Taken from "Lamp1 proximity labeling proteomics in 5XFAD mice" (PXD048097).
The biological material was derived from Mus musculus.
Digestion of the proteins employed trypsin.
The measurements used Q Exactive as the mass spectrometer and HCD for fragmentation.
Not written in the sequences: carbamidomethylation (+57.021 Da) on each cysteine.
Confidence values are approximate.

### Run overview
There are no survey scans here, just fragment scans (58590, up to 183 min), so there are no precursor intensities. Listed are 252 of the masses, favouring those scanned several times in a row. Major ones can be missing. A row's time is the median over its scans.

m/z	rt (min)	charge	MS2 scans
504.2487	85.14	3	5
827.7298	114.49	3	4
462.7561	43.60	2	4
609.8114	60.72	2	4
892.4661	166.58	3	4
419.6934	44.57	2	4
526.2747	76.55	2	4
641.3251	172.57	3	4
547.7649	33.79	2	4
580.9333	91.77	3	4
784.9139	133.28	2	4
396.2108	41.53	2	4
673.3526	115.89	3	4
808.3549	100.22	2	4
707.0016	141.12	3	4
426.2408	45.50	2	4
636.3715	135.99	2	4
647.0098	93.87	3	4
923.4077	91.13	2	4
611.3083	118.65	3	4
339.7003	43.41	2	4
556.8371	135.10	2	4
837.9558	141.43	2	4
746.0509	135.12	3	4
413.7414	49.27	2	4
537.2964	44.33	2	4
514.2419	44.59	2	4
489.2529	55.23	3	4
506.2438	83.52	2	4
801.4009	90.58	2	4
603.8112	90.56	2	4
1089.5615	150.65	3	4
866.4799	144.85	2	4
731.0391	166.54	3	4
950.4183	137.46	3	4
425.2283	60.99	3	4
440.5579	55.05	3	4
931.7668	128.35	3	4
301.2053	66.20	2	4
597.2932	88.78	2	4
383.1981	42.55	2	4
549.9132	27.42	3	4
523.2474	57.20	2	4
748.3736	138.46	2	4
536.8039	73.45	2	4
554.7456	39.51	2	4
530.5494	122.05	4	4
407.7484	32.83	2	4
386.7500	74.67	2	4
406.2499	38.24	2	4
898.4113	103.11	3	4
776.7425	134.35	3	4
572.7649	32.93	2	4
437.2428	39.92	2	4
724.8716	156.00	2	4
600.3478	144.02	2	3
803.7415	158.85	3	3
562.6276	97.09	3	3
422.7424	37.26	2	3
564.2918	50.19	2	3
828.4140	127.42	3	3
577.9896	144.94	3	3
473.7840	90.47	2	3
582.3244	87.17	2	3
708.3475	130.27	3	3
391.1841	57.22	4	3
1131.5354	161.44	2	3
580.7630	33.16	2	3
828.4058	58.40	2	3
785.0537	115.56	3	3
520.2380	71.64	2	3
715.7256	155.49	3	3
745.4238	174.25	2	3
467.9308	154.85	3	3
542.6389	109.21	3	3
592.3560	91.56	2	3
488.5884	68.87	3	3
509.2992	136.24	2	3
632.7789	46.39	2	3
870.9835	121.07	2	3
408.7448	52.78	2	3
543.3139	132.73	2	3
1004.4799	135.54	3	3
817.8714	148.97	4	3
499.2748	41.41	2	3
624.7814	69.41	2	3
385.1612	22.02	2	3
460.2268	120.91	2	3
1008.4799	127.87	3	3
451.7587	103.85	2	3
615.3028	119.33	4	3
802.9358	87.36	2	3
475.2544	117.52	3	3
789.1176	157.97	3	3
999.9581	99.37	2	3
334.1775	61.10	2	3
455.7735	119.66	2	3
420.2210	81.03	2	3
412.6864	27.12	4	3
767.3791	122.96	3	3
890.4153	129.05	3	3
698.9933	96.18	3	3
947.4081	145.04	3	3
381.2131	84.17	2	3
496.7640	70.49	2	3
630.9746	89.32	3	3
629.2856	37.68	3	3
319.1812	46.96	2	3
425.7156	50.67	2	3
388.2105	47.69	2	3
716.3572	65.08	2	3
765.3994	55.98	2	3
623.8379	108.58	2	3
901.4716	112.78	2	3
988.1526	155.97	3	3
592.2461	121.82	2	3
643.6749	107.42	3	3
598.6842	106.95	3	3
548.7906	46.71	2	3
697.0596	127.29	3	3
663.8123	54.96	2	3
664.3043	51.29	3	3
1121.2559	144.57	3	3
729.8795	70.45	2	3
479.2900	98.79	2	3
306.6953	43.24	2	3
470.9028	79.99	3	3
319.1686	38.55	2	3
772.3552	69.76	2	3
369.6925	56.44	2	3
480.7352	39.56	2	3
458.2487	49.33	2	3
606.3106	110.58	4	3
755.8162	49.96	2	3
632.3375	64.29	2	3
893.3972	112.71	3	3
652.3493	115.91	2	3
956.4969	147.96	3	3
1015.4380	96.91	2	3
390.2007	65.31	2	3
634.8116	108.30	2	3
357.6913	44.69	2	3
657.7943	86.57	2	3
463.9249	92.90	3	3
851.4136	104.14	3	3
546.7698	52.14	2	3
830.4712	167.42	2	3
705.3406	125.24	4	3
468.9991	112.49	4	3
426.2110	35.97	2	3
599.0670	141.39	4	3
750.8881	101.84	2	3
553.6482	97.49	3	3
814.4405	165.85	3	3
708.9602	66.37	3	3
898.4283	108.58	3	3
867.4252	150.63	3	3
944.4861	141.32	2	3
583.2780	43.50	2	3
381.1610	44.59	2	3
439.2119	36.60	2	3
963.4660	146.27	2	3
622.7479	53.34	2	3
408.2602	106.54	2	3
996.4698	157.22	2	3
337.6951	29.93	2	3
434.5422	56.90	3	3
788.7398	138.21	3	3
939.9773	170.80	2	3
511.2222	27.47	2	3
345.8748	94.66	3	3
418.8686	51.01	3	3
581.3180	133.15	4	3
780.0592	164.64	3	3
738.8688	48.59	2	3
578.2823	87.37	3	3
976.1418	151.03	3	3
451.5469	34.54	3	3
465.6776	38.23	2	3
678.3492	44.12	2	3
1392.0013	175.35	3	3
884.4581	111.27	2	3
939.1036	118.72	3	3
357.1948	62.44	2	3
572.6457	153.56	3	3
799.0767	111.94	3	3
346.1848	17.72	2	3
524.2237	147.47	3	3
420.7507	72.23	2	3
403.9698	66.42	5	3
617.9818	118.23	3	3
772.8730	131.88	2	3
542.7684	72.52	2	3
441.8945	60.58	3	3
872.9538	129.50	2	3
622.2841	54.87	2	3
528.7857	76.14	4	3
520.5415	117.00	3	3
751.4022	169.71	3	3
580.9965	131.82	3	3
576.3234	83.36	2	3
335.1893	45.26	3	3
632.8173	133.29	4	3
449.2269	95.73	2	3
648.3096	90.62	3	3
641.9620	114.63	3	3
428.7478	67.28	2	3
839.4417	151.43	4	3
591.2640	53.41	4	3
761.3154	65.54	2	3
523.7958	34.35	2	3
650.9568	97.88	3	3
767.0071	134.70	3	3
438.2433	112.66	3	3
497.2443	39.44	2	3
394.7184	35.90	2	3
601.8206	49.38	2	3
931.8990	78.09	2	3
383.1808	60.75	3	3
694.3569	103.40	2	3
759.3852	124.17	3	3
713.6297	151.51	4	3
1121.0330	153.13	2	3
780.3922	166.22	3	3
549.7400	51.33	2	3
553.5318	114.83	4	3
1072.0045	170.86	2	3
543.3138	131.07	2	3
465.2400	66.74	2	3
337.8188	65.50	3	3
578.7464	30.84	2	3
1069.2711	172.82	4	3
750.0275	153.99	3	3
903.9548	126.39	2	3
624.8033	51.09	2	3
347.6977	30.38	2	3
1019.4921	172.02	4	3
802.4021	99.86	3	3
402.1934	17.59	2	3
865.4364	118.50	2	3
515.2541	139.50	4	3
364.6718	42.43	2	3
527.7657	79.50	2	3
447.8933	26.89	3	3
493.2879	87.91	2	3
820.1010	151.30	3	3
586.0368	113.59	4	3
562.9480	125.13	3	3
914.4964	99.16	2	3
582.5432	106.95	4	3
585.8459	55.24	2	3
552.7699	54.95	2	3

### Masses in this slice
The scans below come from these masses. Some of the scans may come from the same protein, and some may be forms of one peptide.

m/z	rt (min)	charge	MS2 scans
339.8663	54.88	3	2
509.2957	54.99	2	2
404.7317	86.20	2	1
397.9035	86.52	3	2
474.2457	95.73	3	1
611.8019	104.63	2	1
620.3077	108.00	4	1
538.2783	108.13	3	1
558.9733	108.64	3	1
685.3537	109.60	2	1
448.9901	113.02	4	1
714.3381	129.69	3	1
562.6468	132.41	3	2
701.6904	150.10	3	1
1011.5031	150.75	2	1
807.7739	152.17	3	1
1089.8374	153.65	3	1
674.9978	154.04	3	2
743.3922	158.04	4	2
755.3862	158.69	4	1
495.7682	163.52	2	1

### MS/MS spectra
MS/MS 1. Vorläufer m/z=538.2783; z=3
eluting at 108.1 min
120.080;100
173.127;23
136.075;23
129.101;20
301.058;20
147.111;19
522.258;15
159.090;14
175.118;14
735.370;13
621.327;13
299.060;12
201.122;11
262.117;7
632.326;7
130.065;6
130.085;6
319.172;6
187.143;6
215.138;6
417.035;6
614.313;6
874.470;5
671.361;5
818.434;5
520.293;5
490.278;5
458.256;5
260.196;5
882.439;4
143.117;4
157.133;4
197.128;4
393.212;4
Best match: DKTLSSVFNVEM(ox)VK, 99%
Fragment ions: 120.08 imm F, 173.13 int. LS-CO, 129.10 y1-H2O, 147.11 y1, 522.26 y4, 735.37 y6, 621.33 y5, 201.12 int. LS, 262.12 int. FN, 632.33 b6, 130.09 y1-NH3, 187.14 int. TL-CO, 215.14 int. TL, 614.31 b6-H2O, 818.43 y7-CH4SO, 458.26 b4, 882.44 y7, 197.13 int. TL-H2O, 393.21 y3

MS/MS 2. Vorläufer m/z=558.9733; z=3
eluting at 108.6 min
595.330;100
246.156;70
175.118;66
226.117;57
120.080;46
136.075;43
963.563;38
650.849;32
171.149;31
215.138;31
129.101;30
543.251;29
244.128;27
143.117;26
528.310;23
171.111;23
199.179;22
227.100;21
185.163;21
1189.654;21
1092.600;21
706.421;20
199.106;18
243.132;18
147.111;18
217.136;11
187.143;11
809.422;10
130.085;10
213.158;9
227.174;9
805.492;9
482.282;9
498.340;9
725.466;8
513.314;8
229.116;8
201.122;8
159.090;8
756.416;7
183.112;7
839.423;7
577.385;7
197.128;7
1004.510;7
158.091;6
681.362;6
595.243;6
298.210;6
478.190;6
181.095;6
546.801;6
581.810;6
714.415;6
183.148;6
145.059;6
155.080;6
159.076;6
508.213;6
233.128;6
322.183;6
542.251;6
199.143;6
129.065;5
Best match: GSVLEPEGTVEIK(me)FR, 85%
Fragment ions: 595.33 y10++, 175.12 y1, 226.12 b3-H2O, 120.08 imm F, 963.56 y8, 650.85 y11-H2O++, 215.14 int. LE-CO, 244.13 b3, 227.10 int. EP, 185.16 int. VL-CO, 1189.65 y10, 1092.60 y9, 706.42 y5, 199.11 int. EP-CO, 243.13 int. LE, 213.16 int. VL, 805.49 y6, 482.28 y8++, 229.12 int. VE, 201.12 int. TV, 183.11 int. TV-H2O, 577.39 y4, 158.09 y1-NH3, 546.80 y9++, 145.06 b2, 159.08 int. GT, 322.18 y2

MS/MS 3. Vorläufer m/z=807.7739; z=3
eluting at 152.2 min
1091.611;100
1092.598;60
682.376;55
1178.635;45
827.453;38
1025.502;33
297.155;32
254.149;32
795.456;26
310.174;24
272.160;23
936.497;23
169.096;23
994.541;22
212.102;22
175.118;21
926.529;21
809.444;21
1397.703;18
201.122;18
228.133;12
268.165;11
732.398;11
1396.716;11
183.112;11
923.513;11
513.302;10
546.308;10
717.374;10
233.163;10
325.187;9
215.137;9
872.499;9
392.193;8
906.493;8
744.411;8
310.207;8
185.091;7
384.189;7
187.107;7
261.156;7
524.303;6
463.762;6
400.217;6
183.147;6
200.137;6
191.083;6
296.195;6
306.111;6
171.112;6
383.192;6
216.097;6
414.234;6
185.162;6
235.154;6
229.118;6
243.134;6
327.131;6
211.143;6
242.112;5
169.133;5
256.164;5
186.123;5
Best match: ISALQSAGVVVSMSPAQLGTTIYK, 98%
Fragment ions: 1091.61 y10, 682.38 y6, 1178.64 y11, 827.45 b9, 297.16 int. PAQ, 254.15 b3-H2O, 795.46 y7, 310.17 y2, 272.16 b3, 169.10 int. PA, 994.54 y9, 926.53 b10, 809.44 b9-H2O, 201.12 b2, 228.13 int. AGV, 1396.72 y13, 183.11 b2-H2O, 923.51 y8, 513.30 b5, 546.31 y10++, 215.14 int. TI, 906.49 y8-NH3, 185.09 int. SP, 384.19 int. SPAQ, 187.11 int. VS, 524.30 y4, 400.22 int. SALQ, 306.11 int. SMS, 171.11 int. LG, 216.10 int. QS, 256.16 int. GVV

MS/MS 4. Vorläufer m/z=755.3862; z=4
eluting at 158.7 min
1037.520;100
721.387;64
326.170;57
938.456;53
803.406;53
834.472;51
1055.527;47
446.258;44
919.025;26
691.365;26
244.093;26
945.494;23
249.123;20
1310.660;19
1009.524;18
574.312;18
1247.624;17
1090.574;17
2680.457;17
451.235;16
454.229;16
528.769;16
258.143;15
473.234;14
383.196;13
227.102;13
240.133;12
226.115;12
Best match: EFANIHPFVPLDQAQGYQQLFQGLEK selected as M+1, 90%
Fragment ions: 1037.52 b9-H2O, 721.39 y6, 326.17 int. PLD, 938.46 b8-H2O, 834.47 y7, 1055.53 b9, 446.26 y4, 244.09 int. DQ, 945.49 y8-NH3, 249.12 a2, 1310.66 y11, 574.31 y5, 1090.57 y9, 454.23 int. PLDQ, 258.14 y2-H2O

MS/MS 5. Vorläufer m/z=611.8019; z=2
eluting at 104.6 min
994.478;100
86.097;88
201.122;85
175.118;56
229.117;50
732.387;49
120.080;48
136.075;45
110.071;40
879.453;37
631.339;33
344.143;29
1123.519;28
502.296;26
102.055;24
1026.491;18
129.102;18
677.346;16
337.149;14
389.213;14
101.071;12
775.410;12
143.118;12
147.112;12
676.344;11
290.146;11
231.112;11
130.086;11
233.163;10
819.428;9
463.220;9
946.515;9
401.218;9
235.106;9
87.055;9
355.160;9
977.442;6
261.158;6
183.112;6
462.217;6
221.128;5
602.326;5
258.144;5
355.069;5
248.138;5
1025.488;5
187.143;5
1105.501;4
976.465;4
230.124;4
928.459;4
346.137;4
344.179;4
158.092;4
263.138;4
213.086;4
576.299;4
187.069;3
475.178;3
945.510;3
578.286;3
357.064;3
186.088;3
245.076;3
Best match: VEDFTELVDR, 99%
Fragment ions: 994.48 y8, 86.10 imm L/I, 201.12 a2, 175.12 y1, 229.12 b2, 732.39 y6, 120.08 imm F, 879.45 y7, 631.34 y5, 344.14 b3, 1123.52 y9, 502.30 y4, 102.06 imm E, 389.21 y3, 290.15 y2, 1105.50 y9-H2O, 976.47 y8-H2O, 344.18 int. TEL, 158.09 y1-NH3, 245.08 int. ED

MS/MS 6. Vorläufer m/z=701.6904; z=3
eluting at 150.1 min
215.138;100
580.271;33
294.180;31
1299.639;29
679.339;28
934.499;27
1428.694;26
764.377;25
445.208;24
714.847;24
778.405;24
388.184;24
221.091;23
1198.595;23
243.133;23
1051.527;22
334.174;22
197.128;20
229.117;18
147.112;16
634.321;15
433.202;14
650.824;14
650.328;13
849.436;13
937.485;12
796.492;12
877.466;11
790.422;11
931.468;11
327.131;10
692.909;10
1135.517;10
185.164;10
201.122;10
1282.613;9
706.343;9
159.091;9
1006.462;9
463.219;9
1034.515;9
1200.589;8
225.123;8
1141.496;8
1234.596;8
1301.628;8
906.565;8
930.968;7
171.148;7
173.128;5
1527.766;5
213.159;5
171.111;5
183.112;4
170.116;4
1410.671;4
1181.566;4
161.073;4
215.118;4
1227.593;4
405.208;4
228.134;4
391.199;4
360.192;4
Best match: EIYGLVETFNFRPNEFK, 99%
Fragment ions: 215.14 a2, 294.18 y2, 1299.64 y10, 1428.69 y11, 764.38 y12++, 445.21 b4-H2O, 714.85 y11++, 388.18 b3-H2O, 221.09 int. YG, 1198.60 y9, 243.13 b2, 1051.53 y8, 334.17 int. IYG, 229.12 int. VE, 147.11 y1, 634.32 y5, 650.82 y10++ iso1, 650.33 y10++, 849.44 y14++, 937.49 y7, 790.42 y6, 931.47 y15++ iso1, 185.16 int. LV-CO, 201.12 int. VE-CO, 1282.61 y10-NH3, 706.34 y11-NH3++, 463.22 b4, 1034.52 b9-H2O, 225.12 b2-H2O, 930.97 y15++, 1527.77 y12, 213.16 int. LV, 171.11 int. GL, 1410.67 y11-H2O, 1181.57 y9-NH3, 405.21 y3-H2O
Probably co-isolated: GMSLNLEPDNVGVVVFGNDK (3+, m/z 702.02): 433.20 y4, 580.27 y5, 679.34 y6, 778.41 y7, 934.50 y9

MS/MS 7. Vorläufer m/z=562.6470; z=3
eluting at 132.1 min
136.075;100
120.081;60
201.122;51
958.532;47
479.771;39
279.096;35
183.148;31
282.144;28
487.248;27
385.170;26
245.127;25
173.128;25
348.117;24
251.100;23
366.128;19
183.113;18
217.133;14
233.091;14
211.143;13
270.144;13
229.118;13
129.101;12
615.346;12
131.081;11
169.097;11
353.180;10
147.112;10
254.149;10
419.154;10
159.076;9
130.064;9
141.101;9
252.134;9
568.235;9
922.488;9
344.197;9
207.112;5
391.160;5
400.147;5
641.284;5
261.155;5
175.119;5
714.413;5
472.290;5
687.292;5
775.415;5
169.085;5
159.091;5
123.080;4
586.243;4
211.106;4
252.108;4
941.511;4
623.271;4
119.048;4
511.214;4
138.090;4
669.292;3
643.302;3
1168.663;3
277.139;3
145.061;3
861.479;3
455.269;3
Best match: EVAAFPLPFVKPENK, 99%
Fragment ions: 120.08 imm F, 201.12 a2, 958.53 y8, 479.77 y8++, 282.14 b3-H2O, 487.25 y4, 229.12 b2, 129.10 y1-H2O, 615.35 y5, 131.08 y2++, 353.18 b4-H2O, 147.11 y1, 344.20 int. PFV, 261.16 y2, 714.41 y6, 472.29 int. PFVK, 211.11 b2-H2O, 941.51 y8-NH3, 1168.66 y10, 861.48 y7

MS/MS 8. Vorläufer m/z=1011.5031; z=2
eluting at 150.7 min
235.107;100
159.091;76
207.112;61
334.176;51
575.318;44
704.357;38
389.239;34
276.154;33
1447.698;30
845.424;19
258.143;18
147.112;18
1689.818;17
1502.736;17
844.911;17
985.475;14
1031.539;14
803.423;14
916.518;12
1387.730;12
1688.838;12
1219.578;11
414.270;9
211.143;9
Best match: AYVWDNNKDLVEWLEK, 99%
Fragment ions: 235.11 b2, 159.09 imm W, 207.11 a2, 334.18 b3, 575.32 y4, 704.36 y5, 389.24 y3, 276.15 y2, 1447.70 b12, 258.14 y2-H2O, 147.11 y1, 1502.74 y12, 844.91 y13++, 1031.54 y8, 803.42 y6, 916.52 y7, 1387.73 y11, 1688.84 y13, 1219.58 b10

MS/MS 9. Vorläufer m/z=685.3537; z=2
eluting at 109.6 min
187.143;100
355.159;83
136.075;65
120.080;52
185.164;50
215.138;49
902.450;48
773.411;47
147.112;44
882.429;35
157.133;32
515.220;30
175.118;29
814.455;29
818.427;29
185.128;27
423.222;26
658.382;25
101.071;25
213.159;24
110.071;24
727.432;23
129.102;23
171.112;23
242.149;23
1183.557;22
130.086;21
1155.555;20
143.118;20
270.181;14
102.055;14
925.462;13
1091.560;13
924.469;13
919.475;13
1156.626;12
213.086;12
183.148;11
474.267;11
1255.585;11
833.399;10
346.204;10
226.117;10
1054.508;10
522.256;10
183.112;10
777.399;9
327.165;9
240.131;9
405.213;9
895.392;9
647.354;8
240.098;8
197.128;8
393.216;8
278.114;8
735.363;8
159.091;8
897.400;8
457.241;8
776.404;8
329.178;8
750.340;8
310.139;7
Against scan 1, this peptide measures about 243.12 Da lighter. Shared peaks include scan 1's y1, y3, y4, y6 and y7. Shifted by that mass: that scan's b4 to 215.14 (b2 here).
Best match: TLSSVFNVEM(ox)VK, 99%
Fragment ions: 187.14 a2, 120.08 imm F, 215.14 b2, 147.11 y1, 882.43 y7, 129.10 y1-H2O, 130.09 y1-NH3, 1155.56 y10, 102.06 imm E, 1091.56 y10-CH4SO, 522.26 y4, 197.13 b2-H2O, 393.22 y3, 735.36 y6

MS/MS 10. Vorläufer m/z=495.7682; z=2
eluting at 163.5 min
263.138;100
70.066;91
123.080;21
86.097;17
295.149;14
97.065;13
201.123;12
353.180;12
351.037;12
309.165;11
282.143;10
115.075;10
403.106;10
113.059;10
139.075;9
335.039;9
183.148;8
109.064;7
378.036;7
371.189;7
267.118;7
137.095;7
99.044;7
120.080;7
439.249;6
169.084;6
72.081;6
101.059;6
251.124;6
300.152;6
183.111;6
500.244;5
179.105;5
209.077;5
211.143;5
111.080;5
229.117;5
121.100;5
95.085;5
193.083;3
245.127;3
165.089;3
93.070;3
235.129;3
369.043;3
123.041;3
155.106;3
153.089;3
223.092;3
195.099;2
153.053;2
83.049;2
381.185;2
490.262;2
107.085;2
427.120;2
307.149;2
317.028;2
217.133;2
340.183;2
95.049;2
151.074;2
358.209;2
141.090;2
Best match: EVAAFPLPF, 90%
Fragment ions: 263.14 y2, 70.07 imm P, 86.10 imm L/I, 201.12 a2, 353.18 b4-H2O, 282.14 b3-H2O, 183.15 int. PL-CO, 371.19 b4, 120.08 imm F, 72.08 imm V, 300.15 b3, 500.24 b5-H2O, 211.14 int. PL, 229.12 b2, 245.13 y2-H2O

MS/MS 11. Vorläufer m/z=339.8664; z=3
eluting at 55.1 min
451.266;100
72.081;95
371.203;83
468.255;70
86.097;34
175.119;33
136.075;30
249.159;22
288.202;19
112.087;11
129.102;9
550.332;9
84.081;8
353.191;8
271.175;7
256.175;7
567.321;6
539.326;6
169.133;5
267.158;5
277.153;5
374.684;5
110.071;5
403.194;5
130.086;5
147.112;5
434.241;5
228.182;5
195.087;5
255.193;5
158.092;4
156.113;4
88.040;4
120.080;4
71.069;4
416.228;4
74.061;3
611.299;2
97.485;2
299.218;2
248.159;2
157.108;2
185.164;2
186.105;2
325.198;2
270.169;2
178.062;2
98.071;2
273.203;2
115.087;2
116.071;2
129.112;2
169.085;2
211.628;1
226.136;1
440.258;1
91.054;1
Best match: RVDPVYIR, 99%
Fragment ions: 451.27 y3, 72.08 imm V, 371.20 b3, 468.26 b4, 86.10 imm L/I, 175.12 y1, 136.08 imm Y, 249.16 int. YI-CO, 288.20 y2, 112.09 imm R-NH3, 550.33 y4, 353.19 b3-H2O, 271.18 y2-NH3, 256.18 b2, 567.32 b5, 539.33 a5, 267.16 y4-NH3++, 277.15 int. YI, 434.24 y3-NH3, 228.18 a2, 158.09 y1-NH3, 88.04 imm D, 120.08 b2-NH3++, 157.11 y1-H2O, 186.11 b3++, 129.11 a1, 226.14 y3++, 440.26 a4

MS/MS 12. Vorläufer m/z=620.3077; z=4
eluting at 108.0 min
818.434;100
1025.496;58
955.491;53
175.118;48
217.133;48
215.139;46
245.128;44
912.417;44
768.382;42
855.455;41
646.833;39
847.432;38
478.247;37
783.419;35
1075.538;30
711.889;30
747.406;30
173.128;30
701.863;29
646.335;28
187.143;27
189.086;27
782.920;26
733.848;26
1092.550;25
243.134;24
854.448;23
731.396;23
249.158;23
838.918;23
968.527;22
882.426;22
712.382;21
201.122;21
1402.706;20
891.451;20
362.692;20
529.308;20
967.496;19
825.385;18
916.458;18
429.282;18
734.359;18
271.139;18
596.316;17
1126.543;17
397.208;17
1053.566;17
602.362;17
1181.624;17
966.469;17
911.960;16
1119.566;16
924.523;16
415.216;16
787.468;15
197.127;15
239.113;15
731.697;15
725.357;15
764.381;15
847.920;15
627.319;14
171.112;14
Best match: TSPFLTHQVFNSYHSETNLVR selected as M+1, 55%; alternatively TSPFLTHQ(deam)VFNSYHSETNLVR, 25%
Fragment ions, taking the likeliest candidate: 818.43 y7, 955.49 y8, 175.12 y1, 768.38 b20+++, 847.43 y14++, 478.25 y8++, 189.09 b2, 733.85 y12++, 731.40 y6, 838.92 y14-NH3++, 596.32 int. PFLTH, 602.36 y5, 966.47 y16++

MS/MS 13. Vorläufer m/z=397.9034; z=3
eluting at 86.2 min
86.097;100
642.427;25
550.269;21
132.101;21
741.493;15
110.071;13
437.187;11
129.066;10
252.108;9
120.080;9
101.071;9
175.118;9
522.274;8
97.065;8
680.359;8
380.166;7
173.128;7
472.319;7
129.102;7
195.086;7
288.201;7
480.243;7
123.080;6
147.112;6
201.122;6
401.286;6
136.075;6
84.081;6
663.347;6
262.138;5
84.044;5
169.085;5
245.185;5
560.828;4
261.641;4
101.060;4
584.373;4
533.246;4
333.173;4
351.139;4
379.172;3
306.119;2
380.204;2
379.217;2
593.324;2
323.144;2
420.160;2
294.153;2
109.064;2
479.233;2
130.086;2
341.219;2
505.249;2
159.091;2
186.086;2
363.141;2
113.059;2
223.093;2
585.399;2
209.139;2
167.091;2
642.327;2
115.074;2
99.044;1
Best match: AGQGHVGLALLR, 99%
Fragment ions: 86.10 imm L/I, 642.43 y6, 550.27 b6, 741.49 y7, 110.07 imm H, 129.07 b2, 101.07 a2, 175.12 y1, 522.27 a6, 380.17 int. GQGH, 472.32 y4, 195.09 int. GH, 288.20 y2, 401.29 y3, 84.04 imm Q-NH3, 560.83 y11++, 533.25 b6-NH3, 323.14 int. QGH, 294.15 int. GHV, 341.22 int. VGLA, 186.09 int. GQ, 585.40 y5, 167.09 int. GH-CO

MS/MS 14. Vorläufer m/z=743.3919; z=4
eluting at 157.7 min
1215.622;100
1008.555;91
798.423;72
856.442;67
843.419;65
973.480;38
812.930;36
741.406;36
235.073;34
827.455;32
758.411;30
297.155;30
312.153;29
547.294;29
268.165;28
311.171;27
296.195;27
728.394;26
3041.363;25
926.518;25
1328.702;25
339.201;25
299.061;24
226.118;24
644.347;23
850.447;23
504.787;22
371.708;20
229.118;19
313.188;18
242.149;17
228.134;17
Best match: ISALQSAGVVVSM(ox)SPAQLGTTIYKEFEK, 90%
Fragment ions: 1215.62 y10, 1008.56 b11-NH3, 856.44 y15++, 843.42 y6, 973.48 y17++, 812.93 y14++, 235.07 int. SM(ox), 827.46 b9, 297.16 int. PAQ, 728.39 b8, 926.52 b10, 1328.70 y11, 242.15 int. LQ, 228.13 int. AGV

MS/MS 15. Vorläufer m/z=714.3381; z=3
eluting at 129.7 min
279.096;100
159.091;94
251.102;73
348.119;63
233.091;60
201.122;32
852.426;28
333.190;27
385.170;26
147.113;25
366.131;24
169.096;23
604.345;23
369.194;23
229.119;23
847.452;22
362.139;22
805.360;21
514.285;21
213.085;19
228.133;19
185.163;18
Best match: no confident match

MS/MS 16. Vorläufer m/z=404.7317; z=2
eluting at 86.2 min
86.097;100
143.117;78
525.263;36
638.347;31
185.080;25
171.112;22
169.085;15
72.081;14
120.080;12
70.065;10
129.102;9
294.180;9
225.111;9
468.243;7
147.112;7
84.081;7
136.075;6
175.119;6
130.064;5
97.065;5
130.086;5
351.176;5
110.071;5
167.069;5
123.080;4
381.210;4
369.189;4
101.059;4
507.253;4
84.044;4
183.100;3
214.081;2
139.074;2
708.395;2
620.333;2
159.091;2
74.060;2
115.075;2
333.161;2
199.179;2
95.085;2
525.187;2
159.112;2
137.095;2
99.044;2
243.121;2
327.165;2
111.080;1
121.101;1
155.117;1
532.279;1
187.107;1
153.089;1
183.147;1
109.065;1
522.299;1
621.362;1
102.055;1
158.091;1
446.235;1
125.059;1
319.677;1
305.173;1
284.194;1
Best match: GLLGSSFK, 99%
Fragment ions: 86.10 imm L/I, 143.12 a2, 525.26 y5, 638.35 y6, 171.11 b2, 120.08 imm F, 129.10 y1-H2O, 294.18 y2, 468.24 y4, 147.11 y1, 84.08 imm K-NH3, 130.09 y1-NH3, 381.21 y3, 507.25 y5-H2O, 620.33 y6-H2O, 319.68 y6++, 284.19 b3

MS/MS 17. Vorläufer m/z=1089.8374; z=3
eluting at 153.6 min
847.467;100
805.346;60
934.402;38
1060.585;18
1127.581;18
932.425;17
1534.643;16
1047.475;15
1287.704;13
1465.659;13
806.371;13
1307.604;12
Best match: LQDYGFHAPTMSWPVAGTLM(ox)IEPTESEDK selected as M+1, 60%
Fragment ions: 805.35 y7, 934.40 y8, 932.43 b8, 1047.48 y9, 1465.66 y13, 1307.60 y11

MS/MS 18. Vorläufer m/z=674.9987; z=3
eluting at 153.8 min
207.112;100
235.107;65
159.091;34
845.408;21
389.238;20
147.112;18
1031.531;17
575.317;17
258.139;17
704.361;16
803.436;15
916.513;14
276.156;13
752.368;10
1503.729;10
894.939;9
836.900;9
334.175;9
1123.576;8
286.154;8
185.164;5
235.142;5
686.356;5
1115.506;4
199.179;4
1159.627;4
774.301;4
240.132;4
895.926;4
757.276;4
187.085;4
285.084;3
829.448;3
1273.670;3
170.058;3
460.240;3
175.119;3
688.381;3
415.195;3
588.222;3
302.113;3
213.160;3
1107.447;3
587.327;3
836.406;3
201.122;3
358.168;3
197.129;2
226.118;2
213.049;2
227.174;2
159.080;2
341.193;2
Compared with scan 8, this peptide measures about 0.98 Da heavier. Recurring here: that scan's y1, y2, y3, y4, y5, y6, y7 and y8. Shifted by that mass, divided by the ion's charge: scan 8's y12 to 1503.73, y13++ to 845.41.
Best match: AYVWDN(deam)NKDLVEWLEK, 80%; alternatively AYVWDNN(deam)KDLVEWLEK, 15%
Fragment ions, taking the likeliest candidate: 207.11 a2, 235.11 b2, 159.09 imm W, 845.41 y13++, 389.24 y3, 147.11 y1, 1031.53 y8, 575.32 y4, 704.36 y5, 803.44 y6, 916.51 y7, 276.16 y2, 752.37 y12++, 1503.73 y12, 894.94 y14++, 836.90 y13-NH3++, 334.18 b3, 286.15 int. VW, 185.16 int. LV-CO, 686.36 y5-H2O, 1159.63 y9, 1273.67 y10, 415.20 int. VEW, 302.11 int. WD, 213.16 int. LV, 836.41 y13-H2O++

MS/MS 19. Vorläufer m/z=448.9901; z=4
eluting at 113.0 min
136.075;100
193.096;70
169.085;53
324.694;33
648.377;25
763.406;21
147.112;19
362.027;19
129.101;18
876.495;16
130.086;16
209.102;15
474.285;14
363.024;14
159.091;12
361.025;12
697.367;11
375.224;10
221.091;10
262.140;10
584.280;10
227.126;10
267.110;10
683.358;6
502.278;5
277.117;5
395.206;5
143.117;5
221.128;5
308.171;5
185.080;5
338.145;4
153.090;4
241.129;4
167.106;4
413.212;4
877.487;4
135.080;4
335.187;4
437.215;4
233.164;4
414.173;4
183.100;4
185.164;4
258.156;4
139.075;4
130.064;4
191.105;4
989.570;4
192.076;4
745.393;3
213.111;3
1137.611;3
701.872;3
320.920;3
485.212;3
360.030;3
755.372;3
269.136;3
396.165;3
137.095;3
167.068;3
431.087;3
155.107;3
Best match: GYVAHEFILDTRPFK, 99%
Fragment ions: 136.08 imm Y, 193.10 a2, 324.69 y5++, 648.38 y5, 763.41 y6, 147.11 y1, 129.10 y1-H2O, 876.50 y7, 130.09 y1-NH3, 209.10 int. AH, 221.09 b2, 267.11 int. HE, 502.28 int. TRPF, 277.12 int. EF, 308.17 int. VAH, 338.15 int. AHE, 437.22 int. VAHE, 414.17 int. HEF, 258.16 int. TR, 989.57 y8, 745.39 y6-H2O, 485.21 int. AHEF, 396.17 int. HEF-H2O

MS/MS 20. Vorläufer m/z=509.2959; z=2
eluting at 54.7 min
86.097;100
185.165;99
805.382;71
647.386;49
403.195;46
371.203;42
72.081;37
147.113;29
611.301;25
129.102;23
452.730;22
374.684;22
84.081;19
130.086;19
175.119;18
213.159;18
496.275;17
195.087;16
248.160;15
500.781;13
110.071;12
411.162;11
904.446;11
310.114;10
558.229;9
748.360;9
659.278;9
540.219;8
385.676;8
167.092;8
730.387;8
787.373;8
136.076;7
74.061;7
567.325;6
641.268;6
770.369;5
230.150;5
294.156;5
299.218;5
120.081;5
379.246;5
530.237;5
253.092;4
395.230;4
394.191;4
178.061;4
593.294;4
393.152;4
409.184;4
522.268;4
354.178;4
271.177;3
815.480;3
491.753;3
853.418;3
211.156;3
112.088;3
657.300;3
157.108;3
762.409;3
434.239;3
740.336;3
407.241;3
Same neutral mass as scan 11, in a different charge state and at about the same time. Recurring here: scan 11's b3, b5 and y1.
Best match: RVDPVYIR, 99%
Fragment ions: 86.10 imm L/I, 647.39 y5, 371.20 b3, 72.08 imm V, 175.12 y1, 500.78 prec-NH3++, 730.39 b6, 136.08 imm Y, 567.33 b5, 354.18 b3-NH3, 271.18 y2-NH3, 112.09 imm R-NH3, 157.11 y1-H2O, 762.41 y6, 434.24 y3-NH3

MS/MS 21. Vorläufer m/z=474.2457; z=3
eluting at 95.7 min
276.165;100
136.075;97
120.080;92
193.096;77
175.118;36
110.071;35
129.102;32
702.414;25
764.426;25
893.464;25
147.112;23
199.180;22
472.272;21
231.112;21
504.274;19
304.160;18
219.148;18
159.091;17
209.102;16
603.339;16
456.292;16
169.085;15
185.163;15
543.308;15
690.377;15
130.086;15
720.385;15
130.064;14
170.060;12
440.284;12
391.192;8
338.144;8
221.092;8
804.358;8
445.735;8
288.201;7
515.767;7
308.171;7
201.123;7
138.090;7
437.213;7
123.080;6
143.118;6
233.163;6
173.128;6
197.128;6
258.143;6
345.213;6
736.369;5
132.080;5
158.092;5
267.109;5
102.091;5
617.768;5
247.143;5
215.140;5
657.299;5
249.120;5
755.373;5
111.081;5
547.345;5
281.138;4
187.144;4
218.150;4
Relative to scan 19, the neutral mass is about 372.22 Da lighter. The peaks in common include that scan's b2. Moved by the same mass: that scan's y5 to 276.17 (y2 here), y7 to 504.27 (y4 here).
Best match: GYVAHEFILDTR, 99%
Fragment ions: 276.17 y2, 136.08 imm Y, 120.08 imm F, 193.10 a2, 175.12 y1, 110.07 imm H, 764.43 y6, 893.46 y7, 504.27 y4, 209.10 int. AH, 391.19 b4, 338.14 int. AHE, 221.09 b2, 804.36 b7, 515.77 b9++, 308.17 int. VAH, 437.21 int. VAHE, 158.09 y1-NH3, 267.11 int. HE, 657.30 b6

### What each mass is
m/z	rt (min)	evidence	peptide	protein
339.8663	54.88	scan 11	RVDPVYIR	Acaca
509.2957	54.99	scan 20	RVDPVYIR	Acaca
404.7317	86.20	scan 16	GLLGSSFK	Gldc
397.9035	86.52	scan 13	AGQGHVGLALLR	Iba57
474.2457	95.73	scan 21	GYVAHEFILDTR	Gldc
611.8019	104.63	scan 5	VEDFTELVDR	Gldc
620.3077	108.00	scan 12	TSPFLTHQVFNSYHSETNLVR selected as M+1 (uncertain)	Gldc, if the peptide is right
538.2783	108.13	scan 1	DKTLSSVFNVEM(ox)VK	Atpaf1
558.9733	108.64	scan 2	GSVLEPEGTVEIK(me)FR	Acaca
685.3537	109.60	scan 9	TLSSVFNVEM(ox)VK	Atpaf1
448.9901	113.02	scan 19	GYVAHEFILDTRPFK	Gldc
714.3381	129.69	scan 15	unknown	-
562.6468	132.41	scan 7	EVAAFPLPFVKPENK	Gldc
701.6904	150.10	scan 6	EIYGLVETFNFRPNEFK	Atpaf1
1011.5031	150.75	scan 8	AYVWDNNKDLVEWLEK	Acaca
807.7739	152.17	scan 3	ISALQSAGVVVSMSPAQLGTTIYK	Suclg1
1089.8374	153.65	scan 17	LQDYGFHAPTMSWPVAGTLM(ox)IEPTESEDK selected as M+1 (uncertain)	Gldc, if the peptide is right
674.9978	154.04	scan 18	AYVWDN(deam)NKDLVEWLEK (site uncertain)	Acaca
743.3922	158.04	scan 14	ISALQSAGVVVSM(ox)SPAQLGTTIYKEFEK	Suclg1
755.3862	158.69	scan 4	EFANIHPFVPLDQAQGYQQLFQGLEK selected as M+1	Gldc
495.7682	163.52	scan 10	EVAAFPLPF	Gldc

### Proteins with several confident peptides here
- Scans 1, 6 and 9: 3 peptides of ATP synthase mitochondrial F1 complex assembly factor 1 (Atpaf1, Q811I0). These scans cover residues 137-150 and 282-298 of its 324 residues.
- Scans 2, 8, 11, 18 and 20: 3 peptides of Acetyl-CoA carboxylase 1 (Acaca, Q5SWU9). These scans cover residues 2114-2128, 2138-2145 and 2260-2275 of its 2345 residues.
- Scans 3 and 14: 2 peptides of Succinate--CoA ligase [ADP/GDP-forming] subunit alpha, mitochondrial (Suclg1, Q9WUM5). These scans cover residues 315-342 of its 346 residues.
- Scans 4, 5, 7, 10, 16, 19 and 21: 7 peptides of Glycine dehydrogenase (decarboxylating), mitochondrial (Gldc, Q91W43). These scans cover residues 278-287, 512-519, 580-605, 862-876 and 972-986 of its 1025 residues. Scans 12 and 17 may belong here too.